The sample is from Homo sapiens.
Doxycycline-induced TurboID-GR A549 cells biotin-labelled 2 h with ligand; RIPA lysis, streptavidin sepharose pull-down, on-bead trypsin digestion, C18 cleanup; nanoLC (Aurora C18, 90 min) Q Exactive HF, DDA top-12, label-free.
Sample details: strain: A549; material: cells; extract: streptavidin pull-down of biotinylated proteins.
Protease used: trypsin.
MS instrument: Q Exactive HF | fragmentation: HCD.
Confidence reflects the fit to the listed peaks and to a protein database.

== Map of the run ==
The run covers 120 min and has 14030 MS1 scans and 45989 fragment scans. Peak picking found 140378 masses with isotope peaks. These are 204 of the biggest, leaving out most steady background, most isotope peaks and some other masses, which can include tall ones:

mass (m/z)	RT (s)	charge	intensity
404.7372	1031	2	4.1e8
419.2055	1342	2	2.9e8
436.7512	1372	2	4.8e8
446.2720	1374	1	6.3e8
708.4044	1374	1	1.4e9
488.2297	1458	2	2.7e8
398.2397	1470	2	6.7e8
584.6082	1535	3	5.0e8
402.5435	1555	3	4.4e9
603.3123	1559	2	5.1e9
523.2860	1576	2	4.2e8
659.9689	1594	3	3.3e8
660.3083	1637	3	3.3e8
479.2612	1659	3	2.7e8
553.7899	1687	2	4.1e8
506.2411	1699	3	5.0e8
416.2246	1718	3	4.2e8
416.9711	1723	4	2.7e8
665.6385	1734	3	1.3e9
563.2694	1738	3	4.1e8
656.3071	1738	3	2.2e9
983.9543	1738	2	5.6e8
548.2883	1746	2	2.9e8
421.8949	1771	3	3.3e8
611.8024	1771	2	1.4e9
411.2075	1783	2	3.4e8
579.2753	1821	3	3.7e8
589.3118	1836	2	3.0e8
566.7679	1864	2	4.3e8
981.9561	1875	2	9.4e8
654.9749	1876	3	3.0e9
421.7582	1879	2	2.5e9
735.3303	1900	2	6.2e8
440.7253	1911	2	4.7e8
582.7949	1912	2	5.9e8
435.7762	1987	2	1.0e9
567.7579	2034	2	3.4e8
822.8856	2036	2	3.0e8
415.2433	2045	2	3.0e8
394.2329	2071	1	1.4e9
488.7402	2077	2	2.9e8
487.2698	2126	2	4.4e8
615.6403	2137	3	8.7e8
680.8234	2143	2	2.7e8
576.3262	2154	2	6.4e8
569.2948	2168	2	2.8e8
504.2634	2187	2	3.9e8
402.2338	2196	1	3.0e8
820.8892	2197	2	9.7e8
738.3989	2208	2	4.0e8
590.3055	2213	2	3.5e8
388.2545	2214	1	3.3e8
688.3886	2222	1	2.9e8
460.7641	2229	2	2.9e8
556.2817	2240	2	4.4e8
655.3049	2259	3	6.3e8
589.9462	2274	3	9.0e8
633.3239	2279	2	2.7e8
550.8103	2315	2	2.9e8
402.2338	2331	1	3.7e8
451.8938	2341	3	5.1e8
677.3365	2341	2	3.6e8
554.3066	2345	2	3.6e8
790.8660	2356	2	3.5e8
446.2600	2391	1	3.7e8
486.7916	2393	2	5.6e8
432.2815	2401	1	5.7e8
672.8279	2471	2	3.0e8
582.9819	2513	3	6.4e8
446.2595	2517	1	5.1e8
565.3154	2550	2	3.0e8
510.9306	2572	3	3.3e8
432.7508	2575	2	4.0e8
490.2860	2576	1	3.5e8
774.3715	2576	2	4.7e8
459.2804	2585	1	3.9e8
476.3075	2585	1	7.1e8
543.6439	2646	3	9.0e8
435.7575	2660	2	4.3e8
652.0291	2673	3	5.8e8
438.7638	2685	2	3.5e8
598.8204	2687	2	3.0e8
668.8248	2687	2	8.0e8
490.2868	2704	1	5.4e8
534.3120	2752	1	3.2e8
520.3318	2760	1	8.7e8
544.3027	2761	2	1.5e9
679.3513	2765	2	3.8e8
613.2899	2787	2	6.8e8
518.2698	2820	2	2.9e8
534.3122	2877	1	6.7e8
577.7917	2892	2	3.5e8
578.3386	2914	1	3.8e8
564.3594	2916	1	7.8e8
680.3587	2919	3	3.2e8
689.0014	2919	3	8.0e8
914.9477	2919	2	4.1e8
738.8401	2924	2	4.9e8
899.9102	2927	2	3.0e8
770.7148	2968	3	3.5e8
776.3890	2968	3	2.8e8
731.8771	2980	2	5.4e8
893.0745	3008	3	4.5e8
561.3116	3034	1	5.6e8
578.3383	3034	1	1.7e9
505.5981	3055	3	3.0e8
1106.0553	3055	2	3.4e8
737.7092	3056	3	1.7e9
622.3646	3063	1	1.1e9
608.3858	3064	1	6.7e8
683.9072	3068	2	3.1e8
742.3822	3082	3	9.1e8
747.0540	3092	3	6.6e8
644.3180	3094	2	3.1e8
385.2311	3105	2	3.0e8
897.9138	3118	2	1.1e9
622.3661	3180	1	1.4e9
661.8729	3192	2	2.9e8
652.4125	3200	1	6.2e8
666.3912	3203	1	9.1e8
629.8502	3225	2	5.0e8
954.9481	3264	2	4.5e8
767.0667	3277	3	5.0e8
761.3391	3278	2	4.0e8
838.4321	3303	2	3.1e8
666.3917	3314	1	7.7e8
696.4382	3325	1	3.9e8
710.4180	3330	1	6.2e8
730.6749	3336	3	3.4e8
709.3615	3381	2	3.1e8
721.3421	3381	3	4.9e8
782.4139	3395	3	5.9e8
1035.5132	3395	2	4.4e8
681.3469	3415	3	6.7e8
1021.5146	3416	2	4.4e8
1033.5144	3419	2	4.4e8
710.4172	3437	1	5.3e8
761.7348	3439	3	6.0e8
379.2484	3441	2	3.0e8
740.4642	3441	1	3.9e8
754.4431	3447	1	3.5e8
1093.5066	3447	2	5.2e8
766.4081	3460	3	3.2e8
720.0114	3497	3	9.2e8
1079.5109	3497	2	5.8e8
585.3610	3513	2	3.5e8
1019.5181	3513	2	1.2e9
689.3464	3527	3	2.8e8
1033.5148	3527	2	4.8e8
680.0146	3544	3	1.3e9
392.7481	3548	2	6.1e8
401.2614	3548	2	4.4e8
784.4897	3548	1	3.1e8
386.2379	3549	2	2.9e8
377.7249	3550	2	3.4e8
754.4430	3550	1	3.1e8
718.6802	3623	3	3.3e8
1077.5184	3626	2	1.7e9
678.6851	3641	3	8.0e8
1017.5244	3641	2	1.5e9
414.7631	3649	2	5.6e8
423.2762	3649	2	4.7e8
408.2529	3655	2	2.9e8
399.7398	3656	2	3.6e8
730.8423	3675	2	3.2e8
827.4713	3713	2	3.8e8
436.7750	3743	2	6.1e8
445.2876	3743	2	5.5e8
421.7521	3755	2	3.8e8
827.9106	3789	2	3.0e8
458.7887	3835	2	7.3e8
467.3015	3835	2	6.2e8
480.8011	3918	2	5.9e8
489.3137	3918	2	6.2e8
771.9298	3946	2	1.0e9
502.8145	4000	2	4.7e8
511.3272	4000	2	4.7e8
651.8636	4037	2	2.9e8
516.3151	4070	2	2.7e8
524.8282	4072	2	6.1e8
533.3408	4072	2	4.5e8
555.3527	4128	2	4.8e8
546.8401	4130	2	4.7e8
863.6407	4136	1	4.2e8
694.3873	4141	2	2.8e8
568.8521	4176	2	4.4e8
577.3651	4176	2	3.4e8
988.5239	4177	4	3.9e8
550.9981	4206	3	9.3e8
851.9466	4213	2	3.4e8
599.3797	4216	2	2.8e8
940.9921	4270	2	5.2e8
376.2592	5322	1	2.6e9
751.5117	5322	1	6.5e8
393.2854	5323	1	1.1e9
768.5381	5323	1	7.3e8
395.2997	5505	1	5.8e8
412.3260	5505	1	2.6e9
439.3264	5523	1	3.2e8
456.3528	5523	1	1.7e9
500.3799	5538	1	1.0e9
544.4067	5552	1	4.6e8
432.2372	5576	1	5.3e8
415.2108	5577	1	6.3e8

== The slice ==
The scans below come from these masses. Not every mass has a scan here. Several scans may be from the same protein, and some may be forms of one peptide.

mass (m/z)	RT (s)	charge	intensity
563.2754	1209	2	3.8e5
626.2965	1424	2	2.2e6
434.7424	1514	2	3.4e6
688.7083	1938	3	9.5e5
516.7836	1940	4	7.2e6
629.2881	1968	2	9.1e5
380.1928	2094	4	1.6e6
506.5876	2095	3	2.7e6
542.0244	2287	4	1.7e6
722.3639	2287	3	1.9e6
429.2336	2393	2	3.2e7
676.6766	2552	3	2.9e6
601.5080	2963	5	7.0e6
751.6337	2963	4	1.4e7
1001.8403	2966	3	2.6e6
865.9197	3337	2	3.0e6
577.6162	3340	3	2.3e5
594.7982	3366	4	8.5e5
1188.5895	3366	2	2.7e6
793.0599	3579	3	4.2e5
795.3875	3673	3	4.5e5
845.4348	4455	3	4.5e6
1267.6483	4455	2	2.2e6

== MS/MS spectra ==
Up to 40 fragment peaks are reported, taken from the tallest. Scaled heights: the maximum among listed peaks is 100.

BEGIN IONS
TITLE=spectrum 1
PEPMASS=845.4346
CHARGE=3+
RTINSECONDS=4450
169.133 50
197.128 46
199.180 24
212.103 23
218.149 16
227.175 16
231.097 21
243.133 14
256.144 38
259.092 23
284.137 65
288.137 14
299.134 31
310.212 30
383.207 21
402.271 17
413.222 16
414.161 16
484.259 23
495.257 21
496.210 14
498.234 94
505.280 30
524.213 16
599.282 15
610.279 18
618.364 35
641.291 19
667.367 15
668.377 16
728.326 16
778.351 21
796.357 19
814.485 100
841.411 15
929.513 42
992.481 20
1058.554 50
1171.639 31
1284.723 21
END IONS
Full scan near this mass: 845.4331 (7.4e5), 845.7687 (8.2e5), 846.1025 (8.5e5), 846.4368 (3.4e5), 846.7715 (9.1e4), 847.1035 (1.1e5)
First choice: EEPWVDPNSPVLLEDPVLCALAK 0.99
Source protein: Aldo-keto reductase family 1 member C2 (AKR1C2, P52895) (or a close relative)
Annotated peaks:
218.149	y2
231.097	a2
259.092	b2
288.137	internal LCA
299.134	internal PNS
310.212	internal PVL
383.207	internal PWV
402.271	y4
413.222	internal PVLC
414.161	internal DPNS
484.259	internal PVLCA
495.257	internal PNSPV
498.234	internal PWVD
505.280	y5
524.213	b4-18
618.364	y6
641.291	b5
667.367	internal PVLLED
814.485	y8
929.513	y9
1058.554	y10
1171.639	y11
1284.723	y12

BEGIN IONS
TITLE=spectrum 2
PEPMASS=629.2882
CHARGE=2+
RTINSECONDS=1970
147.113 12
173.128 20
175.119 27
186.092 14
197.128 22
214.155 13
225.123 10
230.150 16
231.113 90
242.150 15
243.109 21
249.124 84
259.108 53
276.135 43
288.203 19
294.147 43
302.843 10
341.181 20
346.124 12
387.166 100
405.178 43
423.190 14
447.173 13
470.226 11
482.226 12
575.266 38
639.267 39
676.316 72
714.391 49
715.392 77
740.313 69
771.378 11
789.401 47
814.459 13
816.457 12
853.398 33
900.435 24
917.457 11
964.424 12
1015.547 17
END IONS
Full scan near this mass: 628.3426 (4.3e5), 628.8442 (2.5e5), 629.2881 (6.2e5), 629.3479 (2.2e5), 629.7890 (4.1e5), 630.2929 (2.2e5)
First choice: EFQLTSEEM(ox)K 0.99
Source protein: Aldo-keto reductase family 1 member C2 (AKR1C2, P52895) (or a close relative)
Annotated peaks:
147.113	y1
214.155	internal QL-28
230.150	y2-64
242.150	internal QL
249.124	a2
259.108	b2-18
276.135	internal FQ
294.147	y2
346.124	internal SEE
387.166	b3-18
405.178	b3
423.190	y3
447.173	internal TSEE
482.226	y8-18^2+
575.266	y5-64
639.267	y5
676.316	y6-64
740.313	y6
789.401	y7-64
853.398	y7
917.457	y8-64
964.424	b8

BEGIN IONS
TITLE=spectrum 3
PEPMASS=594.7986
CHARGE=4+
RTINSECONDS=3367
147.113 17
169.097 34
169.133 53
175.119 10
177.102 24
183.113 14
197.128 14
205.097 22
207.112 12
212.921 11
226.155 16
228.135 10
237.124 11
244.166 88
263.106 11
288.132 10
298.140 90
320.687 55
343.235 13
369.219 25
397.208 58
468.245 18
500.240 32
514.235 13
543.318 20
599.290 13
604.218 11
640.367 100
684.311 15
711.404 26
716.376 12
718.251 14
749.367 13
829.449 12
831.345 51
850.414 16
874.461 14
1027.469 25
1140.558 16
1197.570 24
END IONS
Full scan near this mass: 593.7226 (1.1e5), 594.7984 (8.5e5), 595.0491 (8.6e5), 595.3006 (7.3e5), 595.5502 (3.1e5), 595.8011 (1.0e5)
First choice: LNDGHFM(ox)PVLGFGTYAPAEVPK 0.99
Source protein: Aldo-keto reductase family 1 member C2 (AKR1C2, P52895) (or a close relative)
Annotated peaks:
147.113	y1
169.097	internal AP
169.133	internal PV-28
177.102	internal GF-28
197.128	internal PV
205.097	internal GF
226.155	y2-18
228.135	b2
244.166	y2
298.140	internal PAE
320.687	y6^2+
343.235	y3
397.208	internal PAEV
514.235	b9^2+
543.318	y5
599.290	b11^2+
640.367	y6
684.311	b6
711.404	y7
716.376	y14-17^2+
831.345	b7
874.461	y8
1027.469	b9
1140.558	b10
1197.570	b11

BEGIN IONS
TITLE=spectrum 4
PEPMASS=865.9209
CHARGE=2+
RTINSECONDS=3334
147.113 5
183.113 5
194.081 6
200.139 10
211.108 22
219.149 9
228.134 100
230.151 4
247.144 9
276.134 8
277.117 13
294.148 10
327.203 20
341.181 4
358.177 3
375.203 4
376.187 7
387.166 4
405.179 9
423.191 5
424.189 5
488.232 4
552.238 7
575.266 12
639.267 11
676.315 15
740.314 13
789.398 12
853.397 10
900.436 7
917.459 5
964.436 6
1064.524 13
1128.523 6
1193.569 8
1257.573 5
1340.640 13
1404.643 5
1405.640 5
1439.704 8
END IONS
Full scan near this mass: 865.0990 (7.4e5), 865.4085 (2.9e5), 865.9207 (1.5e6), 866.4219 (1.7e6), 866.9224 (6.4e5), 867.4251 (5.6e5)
Compared with scan 2, the neutral mass is about 473.27 Da heavier. Recurring here: scan 2's y1, y2, y3, y5, y6 and y7.
First choice: VQVFEFQLTSEEM(ox)K 0.99
Source protein: Aldo-keto reductase family 1 member C2 (AKR1C2, P52895) (or a close relative)
Annotated peaks:
147.113	y1
200.139	a2
211.108	b2-17
219.149	internal VF-28
228.134	b2
230.151	y2-64
247.144	internal VF
276.134	internal FQ
277.117	internal FE
294.148	y2
327.203	b3
358.177	internal VFE-18
375.203	internal QVF
376.187	internal VFE
405.179	y3-18
423.191	y3
424.189	internal FEF
488.232	y4-64
552.238	y4
575.266	y5-64
639.267	y5
676.315	y6-64
740.314	y6
789.398	y7-64
853.397	y7
917.459	y8-64
964.436	y8-17
1064.524	y9-64
1128.523	y9
1193.569	y10-64
1257.573	y10
1340.640	y11-64
1404.643	y11
1405.640	y11 iso1
1439.704	y12-64

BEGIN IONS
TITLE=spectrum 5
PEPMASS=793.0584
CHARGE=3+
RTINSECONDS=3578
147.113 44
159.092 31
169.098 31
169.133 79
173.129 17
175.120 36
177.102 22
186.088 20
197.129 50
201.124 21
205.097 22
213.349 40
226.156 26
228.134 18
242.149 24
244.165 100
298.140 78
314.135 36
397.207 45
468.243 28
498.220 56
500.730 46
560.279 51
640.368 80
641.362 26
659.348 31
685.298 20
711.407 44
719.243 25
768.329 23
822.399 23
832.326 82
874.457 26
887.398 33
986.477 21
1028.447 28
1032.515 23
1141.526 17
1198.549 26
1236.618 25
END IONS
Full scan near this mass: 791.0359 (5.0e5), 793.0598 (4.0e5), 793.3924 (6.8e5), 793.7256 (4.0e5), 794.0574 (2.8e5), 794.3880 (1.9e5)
First choice: LN(deam)DGHFM(ox)PVLGFGTYAPAEVPK 0.45
Source protein: Aldo-keto reductase family 1 member C2 (AKR1C2, P52895) (or a close relative), if the peptide is right
Annotated peaks:
147.113	y1
201.124	a2
226.156	y2-18
244.165	y2
298.140	internal PAE
397.207	internal PAEV
640.368	y6
685.298	b6
711.407	y7
768.329	b7-64
832.326	b7
874.457	y8
1028.447	b9
1141.526	b10
1198.549	b11
1236.618	y12

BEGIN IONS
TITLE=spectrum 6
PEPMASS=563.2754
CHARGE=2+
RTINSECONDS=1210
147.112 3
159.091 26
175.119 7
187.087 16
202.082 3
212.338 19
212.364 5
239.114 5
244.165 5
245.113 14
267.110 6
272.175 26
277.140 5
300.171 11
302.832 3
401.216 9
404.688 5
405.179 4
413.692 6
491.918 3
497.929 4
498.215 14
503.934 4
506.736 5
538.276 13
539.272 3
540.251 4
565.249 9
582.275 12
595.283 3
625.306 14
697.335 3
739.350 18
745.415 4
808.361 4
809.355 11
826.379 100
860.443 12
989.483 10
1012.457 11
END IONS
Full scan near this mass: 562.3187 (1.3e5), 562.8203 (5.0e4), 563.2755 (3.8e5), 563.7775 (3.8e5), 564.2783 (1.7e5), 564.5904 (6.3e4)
First choice: LWSNSHRPE 0.99
Source protein: Aldo-keto reductase family 1 member C2 (AKR1C2, P52895)
Annotated peaks:
159.091	Imm-W
202.082	internal SN
245.113	y2
272.175	a2
300.171	b2
401.216	y3
404.688	y7-18^2+
405.179	y7-17^2+
413.692	y7^2+
498.215	y8-17^2+
506.736	y8^2+
538.276	y4
625.306	y5
739.350	y6
808.361	y7-18
809.355	y7-17
826.379	y7
1012.457	y8

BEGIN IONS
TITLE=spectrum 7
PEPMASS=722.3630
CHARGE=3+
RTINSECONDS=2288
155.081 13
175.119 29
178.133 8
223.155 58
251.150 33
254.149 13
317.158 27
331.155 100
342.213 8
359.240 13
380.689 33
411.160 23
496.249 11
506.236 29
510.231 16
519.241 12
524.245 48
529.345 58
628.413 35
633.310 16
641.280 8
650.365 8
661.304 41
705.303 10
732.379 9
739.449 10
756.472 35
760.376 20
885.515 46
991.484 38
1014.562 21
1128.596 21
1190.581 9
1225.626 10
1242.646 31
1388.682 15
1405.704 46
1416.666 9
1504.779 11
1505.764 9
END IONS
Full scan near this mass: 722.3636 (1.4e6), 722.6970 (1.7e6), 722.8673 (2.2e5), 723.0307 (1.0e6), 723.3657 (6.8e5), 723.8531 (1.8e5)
First choice: HIDSAHVYNNEEQVGLAIR 0.99
Source protein: Aldo-keto reductase family 1 member C2 (AKR1C2, P52895)
Annotated peaks:
175.119	y1
223.155	a2
251.150	b2
331.155	b6^2+
342.213	y3-17
359.240	y3
380.689	b7^2+
411.160	internal DSAH
496.249	a5
506.236	b5-18
519.241	b9^2+
524.245	b5
529.345	y5
628.413	y6
633.310	a6
661.304	b6
705.303	b12^2+
732.379	a7
739.449	y7-17
756.472	y7
760.376	b7
885.515	y8
1014.562	y9
1128.596	y10
1225.626	y11-17
1242.646	y11
1388.682	y12-17
1405.704	y12
1504.779	y13

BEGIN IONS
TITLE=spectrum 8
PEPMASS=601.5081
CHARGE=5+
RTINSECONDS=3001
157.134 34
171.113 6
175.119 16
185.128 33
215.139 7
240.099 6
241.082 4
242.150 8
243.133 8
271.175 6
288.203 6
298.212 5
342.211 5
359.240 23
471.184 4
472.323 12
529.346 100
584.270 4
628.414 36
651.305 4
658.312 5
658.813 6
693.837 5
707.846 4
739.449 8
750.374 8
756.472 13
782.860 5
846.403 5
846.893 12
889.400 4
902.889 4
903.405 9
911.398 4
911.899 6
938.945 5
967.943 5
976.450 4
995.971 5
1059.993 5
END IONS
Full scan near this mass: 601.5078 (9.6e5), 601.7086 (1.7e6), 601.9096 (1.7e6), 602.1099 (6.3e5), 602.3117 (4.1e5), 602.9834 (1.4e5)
Relative to scan 7, this peptide measures about 838.44 Da heavier. Recurring here: that scan's y1, y3, y5, y6 and y7. Moved by the same mass, divided by the ion's charge: that scan's b6^2+ to 750.374 (b14^2+ here).
First choice: LAIEAGFHHIDSAHVYNNEEQVGLAIR 0.90
Source protein: Aldo-keto reductase family 1 member C2 (AKR1C2, P52895)
Annotated peaks:
157.134	a2
171.113	internal GL
175.119	y1
185.128	b2
215.139	internal IE-28
242.150	internal GLA
243.133	internal IE
271.175	y2-17
288.203	y2
298.212	b3
342.211	y3-17
359.240	y3
472.323	y4
529.346	y5
628.414	y6
739.449	y7-17
750.374	b14^2+
756.472	y7
1059.993	b19^2+

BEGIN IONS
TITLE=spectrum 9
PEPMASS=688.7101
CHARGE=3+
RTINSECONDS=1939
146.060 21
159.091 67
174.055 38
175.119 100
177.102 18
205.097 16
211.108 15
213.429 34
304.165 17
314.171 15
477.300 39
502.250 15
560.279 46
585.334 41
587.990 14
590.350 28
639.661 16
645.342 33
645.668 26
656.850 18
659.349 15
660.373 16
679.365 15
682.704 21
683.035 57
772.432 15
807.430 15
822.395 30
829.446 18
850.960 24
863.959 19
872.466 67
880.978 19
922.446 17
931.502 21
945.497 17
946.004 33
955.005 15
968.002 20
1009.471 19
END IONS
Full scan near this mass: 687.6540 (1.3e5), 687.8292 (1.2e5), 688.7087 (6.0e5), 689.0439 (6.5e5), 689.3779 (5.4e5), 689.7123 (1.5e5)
First choice: LW(kyn)SNSHRPELVRPALER 0.40
Source protein: Aldo-keto reductase family 1 member C2 (AKR1C2, P52895), if the peptide is right
Annotated peaks:
159.091	Imm-W
175.119	y1
304.165	b2
314.171	internal ALE
477.300	y8^2+
585.334	y5
590.350	y10^2+
682.704	precursor-18^3+
683.035	precursor-17^3+
872.466	b15-17^2+
880.978	b15^2+
945.497	b16^2+
946.004	b16^2+ iso1

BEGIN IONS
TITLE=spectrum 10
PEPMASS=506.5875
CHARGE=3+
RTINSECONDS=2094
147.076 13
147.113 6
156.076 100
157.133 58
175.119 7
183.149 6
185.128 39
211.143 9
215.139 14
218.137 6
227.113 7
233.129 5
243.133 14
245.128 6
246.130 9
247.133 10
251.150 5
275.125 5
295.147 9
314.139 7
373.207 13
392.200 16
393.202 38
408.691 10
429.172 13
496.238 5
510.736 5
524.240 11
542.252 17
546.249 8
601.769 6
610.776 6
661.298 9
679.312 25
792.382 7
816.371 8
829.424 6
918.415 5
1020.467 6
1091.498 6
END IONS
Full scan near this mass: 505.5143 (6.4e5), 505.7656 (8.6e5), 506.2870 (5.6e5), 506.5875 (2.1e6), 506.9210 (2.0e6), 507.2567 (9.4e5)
First choice: LAIEAGFHHIDSAH 0.99
Source protein: Aldo-keto reductase family 1 member C2 (AKR1C2, P52895)
Annotated peaks:
156.076	y1
157.133	a2
185.128	b2
215.139	internal IE-28
227.113	y2
243.133	internal IE
251.150	internal HI
275.125	internal HH
408.691	y7^2+
429.172	y4
510.736	y9^2+
524.240	y5-18
542.252	y5
546.249	y10^2+
601.769	y11-18^2+
610.776	y11^2+
661.298	y6-18
679.312	y6
816.371	y7
1020.467	y9
1091.498	y10

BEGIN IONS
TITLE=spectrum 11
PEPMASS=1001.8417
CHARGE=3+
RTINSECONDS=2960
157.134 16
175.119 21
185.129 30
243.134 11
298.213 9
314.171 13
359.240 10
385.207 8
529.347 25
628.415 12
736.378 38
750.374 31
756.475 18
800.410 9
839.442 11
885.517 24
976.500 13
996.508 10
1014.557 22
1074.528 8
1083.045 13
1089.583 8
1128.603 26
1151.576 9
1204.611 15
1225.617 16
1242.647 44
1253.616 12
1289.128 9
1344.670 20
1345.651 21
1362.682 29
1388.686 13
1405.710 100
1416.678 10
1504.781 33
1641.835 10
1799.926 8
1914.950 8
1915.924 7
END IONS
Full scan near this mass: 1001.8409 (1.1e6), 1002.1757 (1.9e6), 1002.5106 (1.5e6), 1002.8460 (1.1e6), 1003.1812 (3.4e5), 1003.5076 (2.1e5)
The same neutral mass as scan 8, at another charge. The peaks in common include scan 8's b2, b3, b14^2+, y1, y3, y5, y6 and y7.
First choice: LAIEAGFHHIDSAHVYNNEEQVGLAIR 0.99
Source protein: Aldo-keto reductase family 1 member C2 (AKR1C2, P52895)
Annotated peaks:
157.134	a2
175.119	y1
185.129	b2
243.134	internal IE
298.213	b3
314.171	internal AIE
359.240	y3
385.207	internal AIEA
529.347	y5
628.415	y6
750.374	b14^2+
756.475	y7
839.442	b8
885.517	y8
976.500	b9
1014.557	y9
1074.528	y19-17^2+
1083.045	y19^2+
1089.583	b10
1128.603	y10
1151.576	y20^2+
1204.611	b11
1225.617	y11-17
1242.647	y11
1253.616	y22^2+
1289.128	y23^2+
1344.670	b13-18
1362.682	b13
1388.686	y12-17
1405.710	y12
1504.781	y13
1641.835	y14
1914.950	y17

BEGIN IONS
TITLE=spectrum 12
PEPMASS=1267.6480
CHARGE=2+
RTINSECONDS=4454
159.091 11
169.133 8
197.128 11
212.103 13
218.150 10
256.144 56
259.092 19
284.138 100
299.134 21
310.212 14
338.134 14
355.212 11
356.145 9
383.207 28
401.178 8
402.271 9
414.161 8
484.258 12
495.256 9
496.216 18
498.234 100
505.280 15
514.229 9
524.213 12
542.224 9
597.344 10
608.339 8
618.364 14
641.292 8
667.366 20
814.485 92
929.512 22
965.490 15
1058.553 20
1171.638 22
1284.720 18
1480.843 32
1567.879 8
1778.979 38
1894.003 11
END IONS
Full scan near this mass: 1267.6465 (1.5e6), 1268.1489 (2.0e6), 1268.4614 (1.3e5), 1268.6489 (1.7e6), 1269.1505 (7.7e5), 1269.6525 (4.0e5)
The same neutral mass as scan 1, in a different charge state and at about the same time. The peaks in common include that scan's y4, y5, y6, y8, y9, y10, y11 and y12.
First choice: EEPWVDPNSPVLLEDPVLCALAK 0.99
Source protein: Aldo-keto reductase family 1 member C2 (AKR1C2, P52895) (or a close relative)
Annotated peaks:
159.091	Imm-W
169.133	internal PV-28
197.128	internal PV
212.103	internal PN
218.150	y2
256.144	internal PW-28
259.092	b2
284.138	internal PW
299.134	internal PNS
310.212	internal PVL
338.134	b3-18
356.145	b3
383.207	internal PWV
402.271	y4
414.161	internal DPNS
484.258	internal PVLCA
495.256	internal PNSPV
498.234	internal PWVD
505.280	y5
514.229	a4
524.213	b4-18
542.224	b4
597.344	internal PVLCAL
608.339	internal PNSPVL
618.364	y6
641.292	b5
667.366	internal PVLLED
814.485	y8
929.512	y9
1058.553	y10
1171.638	y11
1284.720	y12
1480.843	y14
1567.879	y15
1778.979	y17
1894.003	y18

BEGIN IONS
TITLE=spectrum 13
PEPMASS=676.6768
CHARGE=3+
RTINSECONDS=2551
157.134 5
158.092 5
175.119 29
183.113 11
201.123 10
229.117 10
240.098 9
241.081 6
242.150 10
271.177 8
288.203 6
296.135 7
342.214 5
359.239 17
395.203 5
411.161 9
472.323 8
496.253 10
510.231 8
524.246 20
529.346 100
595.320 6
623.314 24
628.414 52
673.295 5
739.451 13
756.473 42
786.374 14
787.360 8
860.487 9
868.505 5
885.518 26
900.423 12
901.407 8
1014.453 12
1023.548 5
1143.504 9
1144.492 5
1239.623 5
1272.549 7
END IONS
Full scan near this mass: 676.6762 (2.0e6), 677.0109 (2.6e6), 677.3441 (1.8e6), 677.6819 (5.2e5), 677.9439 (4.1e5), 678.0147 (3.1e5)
Against scan 7, this peptide measures about 137.06 Da lighter. Recurring here: that scan's y1, y3, y5, y6, y7 and y8. Moved by the same mass: scan 7's b6 to 524.246 (b5 here), b7 to 623.314 (b6 here).
First choice: IDSAHVYNNEEQVGLAIR 0.99
Source protein: Aldo-keto reductase family 1 member C2 (AKR1C2, P52895)
Annotated peaks:
158.092	y1-17
175.119	y1
201.123	a2
229.117	b2
242.150	internal GLA
271.177	y2-17
288.203	y2
296.135	internal SAH
342.214	y3-17
359.239	y3
395.203	internal SAHV
411.161	internal DSAH
472.323	y4
496.253	a5
524.246	b5
529.346	y5
595.320	a6
623.314	b6
628.414	y6
739.451	y7-17
756.473	y7
786.374	b7
885.518	y8
900.423	b8
1143.504	b10
1272.549	b11

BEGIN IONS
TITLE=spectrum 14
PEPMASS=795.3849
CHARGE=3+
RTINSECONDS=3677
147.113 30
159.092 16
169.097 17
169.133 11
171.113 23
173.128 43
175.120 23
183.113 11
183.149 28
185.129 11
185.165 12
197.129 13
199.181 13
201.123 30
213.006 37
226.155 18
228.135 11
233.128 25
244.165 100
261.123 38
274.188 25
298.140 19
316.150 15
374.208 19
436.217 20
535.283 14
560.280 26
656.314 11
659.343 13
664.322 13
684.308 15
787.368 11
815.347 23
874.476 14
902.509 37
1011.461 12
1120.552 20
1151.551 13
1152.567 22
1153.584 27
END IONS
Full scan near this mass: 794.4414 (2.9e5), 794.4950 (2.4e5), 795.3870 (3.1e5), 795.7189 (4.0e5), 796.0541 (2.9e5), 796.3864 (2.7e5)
First choice: LNDGHFMPVLGFGTYAPAEVPK with an aluminium ion in place of three protons (+23.958 Da) (unlocalised) 0.40
Source protein: Aldo-keto reductase family 1 member C2 (AKR1C2, P52895) (or a close relative), if the peptide is right
Annotated peaks:
147.113	y1
226.155	y2-18
228.135	b2
244.165	y2
656.314	b12-17^2+
664.322	y6
684.308	b6
815.347	b7
1011.461	b9

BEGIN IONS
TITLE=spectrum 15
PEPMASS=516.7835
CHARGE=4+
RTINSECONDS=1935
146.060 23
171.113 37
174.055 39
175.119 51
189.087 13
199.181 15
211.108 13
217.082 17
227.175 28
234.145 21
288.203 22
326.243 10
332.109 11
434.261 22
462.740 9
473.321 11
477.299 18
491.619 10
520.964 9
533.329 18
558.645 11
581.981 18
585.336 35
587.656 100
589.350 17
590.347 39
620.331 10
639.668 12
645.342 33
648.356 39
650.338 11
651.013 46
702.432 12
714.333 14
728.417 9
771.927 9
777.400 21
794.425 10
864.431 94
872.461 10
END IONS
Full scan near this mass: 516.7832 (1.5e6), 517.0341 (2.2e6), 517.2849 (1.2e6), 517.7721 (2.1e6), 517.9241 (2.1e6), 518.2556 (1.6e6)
First choice: LW(kyn)SNSHRPELVRPALER 0.80
Source protein: Aldo-keto reductase family 1 member C2 (AKR1C2, P52895), if the peptide is right
Annotated peaks:
175.119	y1
477.299	y8^2+
491.619	y12^3+
558.645	y14^3+
585.336	y5
587.656	b15^3+
590.347	y10^2+
651.013	y16^3+
728.417	y12-17^2+
771.927	y13-17^2+
872.461	b15-17^2+

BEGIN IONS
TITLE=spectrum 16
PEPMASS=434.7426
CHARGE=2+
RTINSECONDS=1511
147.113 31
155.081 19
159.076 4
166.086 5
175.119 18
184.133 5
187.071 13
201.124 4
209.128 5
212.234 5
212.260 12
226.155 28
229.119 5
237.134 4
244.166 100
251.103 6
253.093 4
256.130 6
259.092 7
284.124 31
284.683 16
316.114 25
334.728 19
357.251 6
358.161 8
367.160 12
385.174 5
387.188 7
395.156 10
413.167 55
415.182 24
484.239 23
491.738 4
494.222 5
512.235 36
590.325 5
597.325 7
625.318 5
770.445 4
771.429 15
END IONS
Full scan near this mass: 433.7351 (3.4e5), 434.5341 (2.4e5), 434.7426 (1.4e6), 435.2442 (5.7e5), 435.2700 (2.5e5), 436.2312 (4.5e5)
First choice: PGEEVIPK 0.99
Source protein: Aldo-keto reductase family 1 member C2 (AKR1C2, P52895) (or a close relative)
Annotated peaks:
147.113	y1
155.081	b2
159.076	internal GE-28
187.071	internal GE
201.124	internal EV-28
226.155	y2-18
229.119	internal EV
244.166	y2
256.130	a3
259.092	internal EE
284.124	b3
316.114	internal GEE
357.251	y3
358.161	internal EEV
385.174	a4
395.156	b4-18
413.167	b4
415.182	internal GEEV
484.239	a5
494.222	b5-18
512.235	b5
597.325	a6
625.318	b6
771.429	y7

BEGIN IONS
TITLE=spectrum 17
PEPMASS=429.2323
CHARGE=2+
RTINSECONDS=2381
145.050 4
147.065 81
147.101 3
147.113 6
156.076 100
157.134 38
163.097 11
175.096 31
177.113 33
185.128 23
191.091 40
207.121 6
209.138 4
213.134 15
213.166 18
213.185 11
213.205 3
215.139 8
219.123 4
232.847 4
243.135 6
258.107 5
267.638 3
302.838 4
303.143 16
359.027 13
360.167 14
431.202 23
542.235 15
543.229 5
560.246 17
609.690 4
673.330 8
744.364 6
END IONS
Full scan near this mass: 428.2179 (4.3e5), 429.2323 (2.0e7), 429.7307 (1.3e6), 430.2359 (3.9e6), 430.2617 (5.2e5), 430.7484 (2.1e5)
Relative to scan 10, this peptide measures about 660.29 Da lighter. Recurring here: scan 10's b2 and y1. Moved by the same mass: that scan's y9 to 360.167 (y3 here), y10 to 431.202 (y4 here).
First choice: LAIEAGFH 0.90
Source protein: Aldo-keto reductase family 1 member C2 (AKR1C2, P52895)
Annotated peaks:
156.076	y1
157.134	a2
185.128	b2
215.139	internal IE-28
243.135	internal IE
258.107	internal EAG
303.143	y2
360.167	y3
431.202	y4
542.235	y5-18
560.246	y5
673.330	y6
744.364	y7

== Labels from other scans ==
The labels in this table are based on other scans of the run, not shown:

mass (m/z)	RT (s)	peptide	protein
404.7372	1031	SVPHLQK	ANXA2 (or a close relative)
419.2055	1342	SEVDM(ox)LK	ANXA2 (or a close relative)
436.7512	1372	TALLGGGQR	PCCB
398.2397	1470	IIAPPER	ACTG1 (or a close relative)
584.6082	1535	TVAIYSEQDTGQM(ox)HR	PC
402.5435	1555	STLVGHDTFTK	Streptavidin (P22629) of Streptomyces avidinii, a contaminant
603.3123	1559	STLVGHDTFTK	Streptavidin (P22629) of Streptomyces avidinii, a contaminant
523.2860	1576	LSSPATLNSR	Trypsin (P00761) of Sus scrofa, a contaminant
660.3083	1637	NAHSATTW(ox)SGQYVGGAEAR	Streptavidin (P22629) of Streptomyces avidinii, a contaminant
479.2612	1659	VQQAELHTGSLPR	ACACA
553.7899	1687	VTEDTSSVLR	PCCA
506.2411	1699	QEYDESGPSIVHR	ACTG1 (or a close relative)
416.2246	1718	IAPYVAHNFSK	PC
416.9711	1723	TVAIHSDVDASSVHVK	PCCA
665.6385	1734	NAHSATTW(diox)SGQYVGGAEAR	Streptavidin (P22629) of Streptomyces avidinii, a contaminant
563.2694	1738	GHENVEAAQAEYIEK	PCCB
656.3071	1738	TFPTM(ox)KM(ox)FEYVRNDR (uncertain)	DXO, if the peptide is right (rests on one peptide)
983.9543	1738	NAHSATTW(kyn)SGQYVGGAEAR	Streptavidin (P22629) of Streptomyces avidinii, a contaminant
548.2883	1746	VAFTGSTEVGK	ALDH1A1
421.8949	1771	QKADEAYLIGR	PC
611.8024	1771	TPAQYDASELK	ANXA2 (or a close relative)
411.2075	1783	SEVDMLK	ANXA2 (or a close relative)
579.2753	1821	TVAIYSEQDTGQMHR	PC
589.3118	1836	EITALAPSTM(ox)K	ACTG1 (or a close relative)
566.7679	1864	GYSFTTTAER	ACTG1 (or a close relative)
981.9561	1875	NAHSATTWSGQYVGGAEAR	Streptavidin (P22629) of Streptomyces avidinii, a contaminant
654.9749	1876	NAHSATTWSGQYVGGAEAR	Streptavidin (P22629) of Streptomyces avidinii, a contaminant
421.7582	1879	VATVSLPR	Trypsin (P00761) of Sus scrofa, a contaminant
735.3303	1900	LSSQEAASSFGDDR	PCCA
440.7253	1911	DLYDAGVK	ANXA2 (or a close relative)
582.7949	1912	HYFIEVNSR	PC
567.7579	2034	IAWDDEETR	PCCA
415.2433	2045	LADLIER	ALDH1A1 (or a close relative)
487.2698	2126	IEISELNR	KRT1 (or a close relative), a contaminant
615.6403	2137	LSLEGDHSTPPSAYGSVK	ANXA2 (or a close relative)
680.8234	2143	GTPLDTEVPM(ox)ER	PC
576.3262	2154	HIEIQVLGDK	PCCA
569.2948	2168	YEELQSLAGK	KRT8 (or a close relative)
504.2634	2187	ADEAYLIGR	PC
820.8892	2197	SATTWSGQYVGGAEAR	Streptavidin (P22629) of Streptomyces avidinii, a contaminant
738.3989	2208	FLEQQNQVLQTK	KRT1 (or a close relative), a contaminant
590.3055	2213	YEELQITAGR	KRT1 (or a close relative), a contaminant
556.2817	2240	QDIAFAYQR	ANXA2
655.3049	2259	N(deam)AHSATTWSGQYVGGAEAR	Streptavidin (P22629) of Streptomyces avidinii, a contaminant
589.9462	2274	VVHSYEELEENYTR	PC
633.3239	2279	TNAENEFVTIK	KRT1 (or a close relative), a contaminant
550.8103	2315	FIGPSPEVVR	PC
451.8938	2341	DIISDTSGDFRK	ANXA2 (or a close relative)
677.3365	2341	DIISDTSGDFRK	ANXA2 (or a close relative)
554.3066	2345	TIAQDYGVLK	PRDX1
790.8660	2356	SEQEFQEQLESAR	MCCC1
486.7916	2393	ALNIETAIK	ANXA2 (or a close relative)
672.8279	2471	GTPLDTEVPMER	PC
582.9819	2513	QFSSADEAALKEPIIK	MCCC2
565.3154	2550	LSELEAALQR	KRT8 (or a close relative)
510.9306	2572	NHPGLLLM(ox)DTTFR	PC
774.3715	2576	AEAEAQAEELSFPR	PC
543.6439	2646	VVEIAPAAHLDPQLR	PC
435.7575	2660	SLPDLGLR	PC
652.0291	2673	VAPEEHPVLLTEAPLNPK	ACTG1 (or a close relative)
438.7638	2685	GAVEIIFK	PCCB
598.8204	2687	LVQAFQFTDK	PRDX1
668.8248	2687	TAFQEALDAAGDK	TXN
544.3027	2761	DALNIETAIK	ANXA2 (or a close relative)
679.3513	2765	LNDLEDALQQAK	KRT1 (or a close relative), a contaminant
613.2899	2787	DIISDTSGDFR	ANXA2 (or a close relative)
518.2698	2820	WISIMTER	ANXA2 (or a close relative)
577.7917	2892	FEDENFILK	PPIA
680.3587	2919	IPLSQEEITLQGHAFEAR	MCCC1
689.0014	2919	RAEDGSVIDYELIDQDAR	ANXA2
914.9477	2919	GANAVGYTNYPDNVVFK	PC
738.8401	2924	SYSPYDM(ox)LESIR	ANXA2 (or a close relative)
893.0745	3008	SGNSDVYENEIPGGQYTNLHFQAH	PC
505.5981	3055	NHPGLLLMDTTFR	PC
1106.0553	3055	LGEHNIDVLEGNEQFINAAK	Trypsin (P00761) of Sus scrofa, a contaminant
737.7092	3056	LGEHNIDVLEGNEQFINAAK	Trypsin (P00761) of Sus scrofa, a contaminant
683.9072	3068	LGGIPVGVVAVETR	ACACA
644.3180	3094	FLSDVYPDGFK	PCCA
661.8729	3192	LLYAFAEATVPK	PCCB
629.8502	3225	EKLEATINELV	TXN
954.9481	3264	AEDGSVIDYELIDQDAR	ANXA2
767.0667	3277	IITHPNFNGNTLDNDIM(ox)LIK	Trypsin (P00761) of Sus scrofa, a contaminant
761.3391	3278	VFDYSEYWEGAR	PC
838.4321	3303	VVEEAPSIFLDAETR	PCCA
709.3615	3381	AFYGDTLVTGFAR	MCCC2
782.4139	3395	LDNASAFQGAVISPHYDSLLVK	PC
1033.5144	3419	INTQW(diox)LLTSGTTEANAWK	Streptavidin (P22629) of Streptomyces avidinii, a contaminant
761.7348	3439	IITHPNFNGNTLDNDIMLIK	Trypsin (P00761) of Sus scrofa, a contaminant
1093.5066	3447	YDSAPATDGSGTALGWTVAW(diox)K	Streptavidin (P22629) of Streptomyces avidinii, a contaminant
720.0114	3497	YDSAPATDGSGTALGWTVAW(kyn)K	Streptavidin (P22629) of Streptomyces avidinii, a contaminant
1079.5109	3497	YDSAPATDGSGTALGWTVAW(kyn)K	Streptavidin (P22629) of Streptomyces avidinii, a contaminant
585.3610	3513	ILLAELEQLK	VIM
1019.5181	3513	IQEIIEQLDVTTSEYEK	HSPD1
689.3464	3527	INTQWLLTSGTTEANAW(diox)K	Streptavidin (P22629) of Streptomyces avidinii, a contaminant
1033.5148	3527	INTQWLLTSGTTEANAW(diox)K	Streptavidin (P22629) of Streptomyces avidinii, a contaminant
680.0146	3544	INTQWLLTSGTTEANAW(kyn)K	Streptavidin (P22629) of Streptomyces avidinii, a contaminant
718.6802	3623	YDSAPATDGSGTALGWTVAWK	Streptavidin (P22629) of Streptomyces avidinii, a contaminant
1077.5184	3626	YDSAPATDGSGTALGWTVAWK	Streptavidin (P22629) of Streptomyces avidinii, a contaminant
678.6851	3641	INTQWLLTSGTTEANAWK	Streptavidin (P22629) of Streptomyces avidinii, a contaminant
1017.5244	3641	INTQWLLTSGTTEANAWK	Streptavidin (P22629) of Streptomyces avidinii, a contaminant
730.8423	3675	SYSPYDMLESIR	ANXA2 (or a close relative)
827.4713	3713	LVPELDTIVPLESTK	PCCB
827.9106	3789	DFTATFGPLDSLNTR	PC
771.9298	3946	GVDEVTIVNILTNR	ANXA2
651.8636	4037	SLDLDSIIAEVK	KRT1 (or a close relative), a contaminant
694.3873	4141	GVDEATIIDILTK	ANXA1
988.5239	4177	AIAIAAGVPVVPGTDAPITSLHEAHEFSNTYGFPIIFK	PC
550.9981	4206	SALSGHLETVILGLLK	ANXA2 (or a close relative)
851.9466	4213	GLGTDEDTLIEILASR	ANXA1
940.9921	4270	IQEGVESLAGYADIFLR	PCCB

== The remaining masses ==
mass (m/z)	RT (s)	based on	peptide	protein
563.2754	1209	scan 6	LWSNSHRPE	AKR1C2
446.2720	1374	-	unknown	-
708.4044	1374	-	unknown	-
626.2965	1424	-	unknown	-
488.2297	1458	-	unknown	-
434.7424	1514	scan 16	PGEEVIPK	AKR1C2 (or a close relative)
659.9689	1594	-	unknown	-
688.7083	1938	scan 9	LW(kyn)SNSHRPELVRPALER (only a guess)	AKR1C2, if the peptide is right
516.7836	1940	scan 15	LW(kyn)SNSHRPELVRPALER (uncertain)	AKR1C2, if the peptide is right
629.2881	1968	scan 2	EFQLTSEEM(ox)K	AKR1C2 (or a close relative)
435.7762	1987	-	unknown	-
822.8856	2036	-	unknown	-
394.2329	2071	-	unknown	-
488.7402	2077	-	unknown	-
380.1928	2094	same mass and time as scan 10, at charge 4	LAIEAGFHHIDSAH	AKR1C2
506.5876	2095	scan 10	LAIEAGFHHIDSAH	AKR1C2
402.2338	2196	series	likely a PEG-type polymer or detergent, in a series 44.026 Da apart in neutral mass	-
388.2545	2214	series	likely a PEG-type polymer or detergent, in a series 44.026 Da apart in neutral mass	-
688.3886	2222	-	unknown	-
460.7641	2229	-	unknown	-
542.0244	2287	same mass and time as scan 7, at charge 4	HIDSAHVYNNEEQVGLAIR	AKR1C2
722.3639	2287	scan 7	HIDSAHVYNNEEQVGLAIR	AKR1C2
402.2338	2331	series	likely a PEG-type polymer or detergent, in a series 44.026 Da apart in neutral mass	-
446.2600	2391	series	likely a PEG-type polymer or detergent, in a series 44.026 Da apart in neutral mass	-
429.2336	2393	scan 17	LAIEAGFH	AKR1C2
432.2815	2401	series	likely a PEG-type polymer or detergent, in a series 44.026 Da apart in neutral mass	-
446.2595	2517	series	likely a PEG-type polymer or detergent, in a series 44.026 Da apart in neutral mass	-
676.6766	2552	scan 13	IDSAHVYNNEEQVGLAIR	AKR1C2
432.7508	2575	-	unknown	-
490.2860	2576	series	likely a PEG-type polymer or detergent, in a series 44.026 Da apart in neutral mass	-
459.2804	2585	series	likely a PEG-type polymer or detergent, in a series 44.026 Da apart in neutral mass	-
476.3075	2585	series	likely a PEG-type polymer or detergent, in a series 44.026 Da apart in neutral mass	-
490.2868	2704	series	likely a PEG-type polymer or detergent, in a series 44.026 Da apart in neutral mass	-
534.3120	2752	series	likely a PEG-type polymer or detergent, in a series 44.026 Da apart in neutral mass	-
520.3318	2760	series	likely a PEG-type polymer or detergent, in a series 44.026 Da apart in neutral mass	-
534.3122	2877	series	likely a PEG-type polymer or detergent, in a series 44.026 Da apart in neutral mass	-
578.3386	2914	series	likely a PEG-type polymer or detergent, in a series 44.026 Da apart in neutral mass	-
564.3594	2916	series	likely a PEG-type polymer or detergent, in a series 44.026 Da apart in neutral mass	-
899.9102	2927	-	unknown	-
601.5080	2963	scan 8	LAIEAGFHHIDSAHVYNNEEQVGLAIR	AKR1C2
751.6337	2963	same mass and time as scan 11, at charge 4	LAIEAGFHHIDSAHVYNNEEQVGLAIR	AKR1C2
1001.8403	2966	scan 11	LAIEAGFHHIDSAHVYNNEEQVGLAIR	AKR1C2
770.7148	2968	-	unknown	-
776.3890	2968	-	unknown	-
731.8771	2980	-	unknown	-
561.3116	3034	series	likely a PEG-type polymer or detergent, in a series 44.026 Da apart in neutral mass	-
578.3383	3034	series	likely a PEG-type polymer or detergent, in a series 44.026 Da apart in neutral mass	-
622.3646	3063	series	likely a PEG-type polymer or detergent, in a series 44.026 Da apart in neutral mass	-
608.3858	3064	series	likely a PEG-type polymer or detergent, in a series 44.026 Da apart in neutral mass	-
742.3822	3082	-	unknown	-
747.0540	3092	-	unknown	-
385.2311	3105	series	likely a PEG-type polymer or detergent, in a series 44.026 Da apart in neutral mass	-
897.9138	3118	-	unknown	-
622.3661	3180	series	likely a PEG-type polymer or detergent, in a series 44.026 Da apart in neutral mass	-
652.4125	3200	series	likely a PEG-type polymer or detergent, in a series 44.026 Da apart in neutral mass	-
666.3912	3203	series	likely a PEG-type polymer or detergent, in a series 44.026 Da apart in neutral mass	-
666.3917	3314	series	likely a PEG-type polymer or detergent, in a series 44.026 Da apart in neutral mass	-
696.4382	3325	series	likely a PEG-type polymer or detergent, in a series 44.026 Da apart in neutral mass	-
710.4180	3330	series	likely a PEG-type polymer or detergent, in a series 44.026 Da apart in neutral mass	-
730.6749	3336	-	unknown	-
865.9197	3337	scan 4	VQVFEFQLTSEEM(ox)K	AKR1C2 (or a close relative)
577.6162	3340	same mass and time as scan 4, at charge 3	VQVFEFQLTSEEM(ox)K	AKR1C2 (or a close relative)
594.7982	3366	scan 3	LNDGHFM(ox)PVLGFGTYAPAEVPK	AKR1C2 (or a close relative)
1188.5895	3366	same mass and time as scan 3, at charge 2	LNDGHFM(ox)PVLGFGTYAPAEVPK	AKR1C2 (or a close relative)
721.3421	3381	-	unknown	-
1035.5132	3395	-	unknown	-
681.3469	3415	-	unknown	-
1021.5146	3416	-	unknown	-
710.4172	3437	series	likely a PEG-type polymer or detergent, in a series 44.026 Da apart in neutral mass	-
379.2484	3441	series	likely a PEG-type polymer or detergent, in a series 44.026 Da apart in neutral mass	-
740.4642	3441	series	likely a PEG-type polymer or detergent, in a series 44.026 Da apart in neutral mass	-
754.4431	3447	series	likely a PEG-type polymer or detergent, in a series 44.026 Da apart in neutral mass	-
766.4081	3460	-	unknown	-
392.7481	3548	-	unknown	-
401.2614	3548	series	likely a PEG-type polymer or detergent, in a series 44.026 Da apart in neutral mass	-
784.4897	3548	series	likely a PEG-type polymer or detergent, in a series 44.026 Da apart in neutral mass	-
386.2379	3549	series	likely a PEG-type polymer or detergent, in a series 44.026 Da apart in neutral mass	-
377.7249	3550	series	likely a PEG-type polymer or detergent, in a series 44.026 Da apart in neutral mass	-
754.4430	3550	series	likely a PEG-type polymer or detergent, in a series 44.026 Da apart in neutral mass	-
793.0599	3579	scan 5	LN(deam)DGHFM(ox)PVLGFGTYAPAEVPK (only a guess)	AKR1C2 (or a close relative), if the peptide is right
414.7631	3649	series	likely a PEG-type polymer or detergent, in a series 44.026 Da apart in neutral mass	-
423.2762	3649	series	likely a PEG-type polymer or detergent, in a series 44.026 Da apart in neutral mass	-
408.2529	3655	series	likely a PEG-type polymer or detergent, in a series 44.026 Da apart in neutral mass	-
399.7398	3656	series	likely a PEG-type polymer or detergent, in a series 44.026 Da apart in neutral mass	-
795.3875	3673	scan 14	LNDGHFMPVLGFGTYAPAEVPK plus an aluminium ion in place of three protons (+23.958 Da), site not determined (only a guess)	AKR1C2 (or a close relative), if the peptide is right
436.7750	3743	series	likely a PEG-type polymer or detergent, in a series 44.026 Da apart in neutral mass	-
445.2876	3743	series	likely a PEG-type polymer or detergent, in a series 44.026 Da apart in neutral mass	-
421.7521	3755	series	likely a PEG-type polymer or detergent, in a series 44.026 Da apart in neutral mass	-
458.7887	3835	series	likely a PEG-type polymer or detergent, in a series 44.026 Da apart in neutral mass	-
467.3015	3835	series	likely a PEG-type polymer or detergent, in a series 44.026 Da apart in neutral mass	-
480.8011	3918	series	likely a PEG-type polymer or detergent, in a series 44.026 Da apart in neutral mass	-
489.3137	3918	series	likely a PEG-type polymer or detergent, in a series 44.026 Da apart in neutral mass	-
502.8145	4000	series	likely a PEG-type polymer or detergent, in a series 44.026 Da apart in neutral mass	-
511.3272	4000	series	likely a PEG-type polymer or detergent, in a series 44.026 Da apart in neutral mass	-
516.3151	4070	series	likely a PEG-type polymer or detergent, in a series 44.026 Da apart in neutral mass	-
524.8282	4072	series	likely a PEG-type polymer or detergent, in a series 44.026 Da apart in neutral mass	-
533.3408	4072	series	likely a PEG-type polymer or detergent, in a series 44.026 Da apart in neutral mass	-
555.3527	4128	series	likely a PEG-type polymer or detergent, in a series 44.026 Da apart in neutral mass	-
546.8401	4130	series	likely a PEG-type polymer or detergent, in a series 44.026 Da apart in neutral mass	-
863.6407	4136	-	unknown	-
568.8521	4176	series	likely a PEG-type polymer or detergent, in a series 44.026 Da apart in neutral mass	-
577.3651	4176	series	likely a PEG-type polymer or detergent, in a series 44.026 Da apart in neutral mass	-
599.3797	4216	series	likely a PEG-type polymer or detergent, in a series 44.026 Da apart in neutral mass	-
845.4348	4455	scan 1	EEPWVDPNSPVLLEDPVLCALAK	AKR1C2 (or a close relative)
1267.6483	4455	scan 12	EEPWVDPNSPVLLEDPVLCALAK	AKR1C2 (or a close relative)
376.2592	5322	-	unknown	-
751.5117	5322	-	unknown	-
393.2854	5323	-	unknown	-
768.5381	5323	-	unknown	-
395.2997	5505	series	likely a PEG-type polymer or detergent, in a series 44.026 Da apart in neutral mass	-
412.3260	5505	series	likely a PEG-type polymer or detergent, in a series 44.026 Da apart in neutral mass	-
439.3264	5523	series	likely a PEG-type polymer or detergent, in a series 44.026 Da apart in neutral mass	-
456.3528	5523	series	likely a PEG-type polymer or detergent, in a series 44.026 Da apart in neutral mass	-
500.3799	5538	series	likely a PEG-type polymer or detergent, in a series 44.026 Da apart in neutral mass	-
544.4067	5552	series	likely a PEG-type polymer or detergent, in a series 44.026 Da apart in neutral mass	-
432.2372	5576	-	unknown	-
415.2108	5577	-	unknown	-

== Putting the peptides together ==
- Scans 1, 2, 3, 4, 6, 7, 8, 10, 11, 12, 13, 16 and 17: 11 peptides of Aldo-keto reductase family 1 member C2 (AKR1C2, P52895). These scans cover residues 10-31, 40-66, 85-93, 124-131, 224-246 and 281-294 of its 323 residues. 5 of the peptides could also come from a close relative. Scans 5, 9, 14 and 15 may belong here too.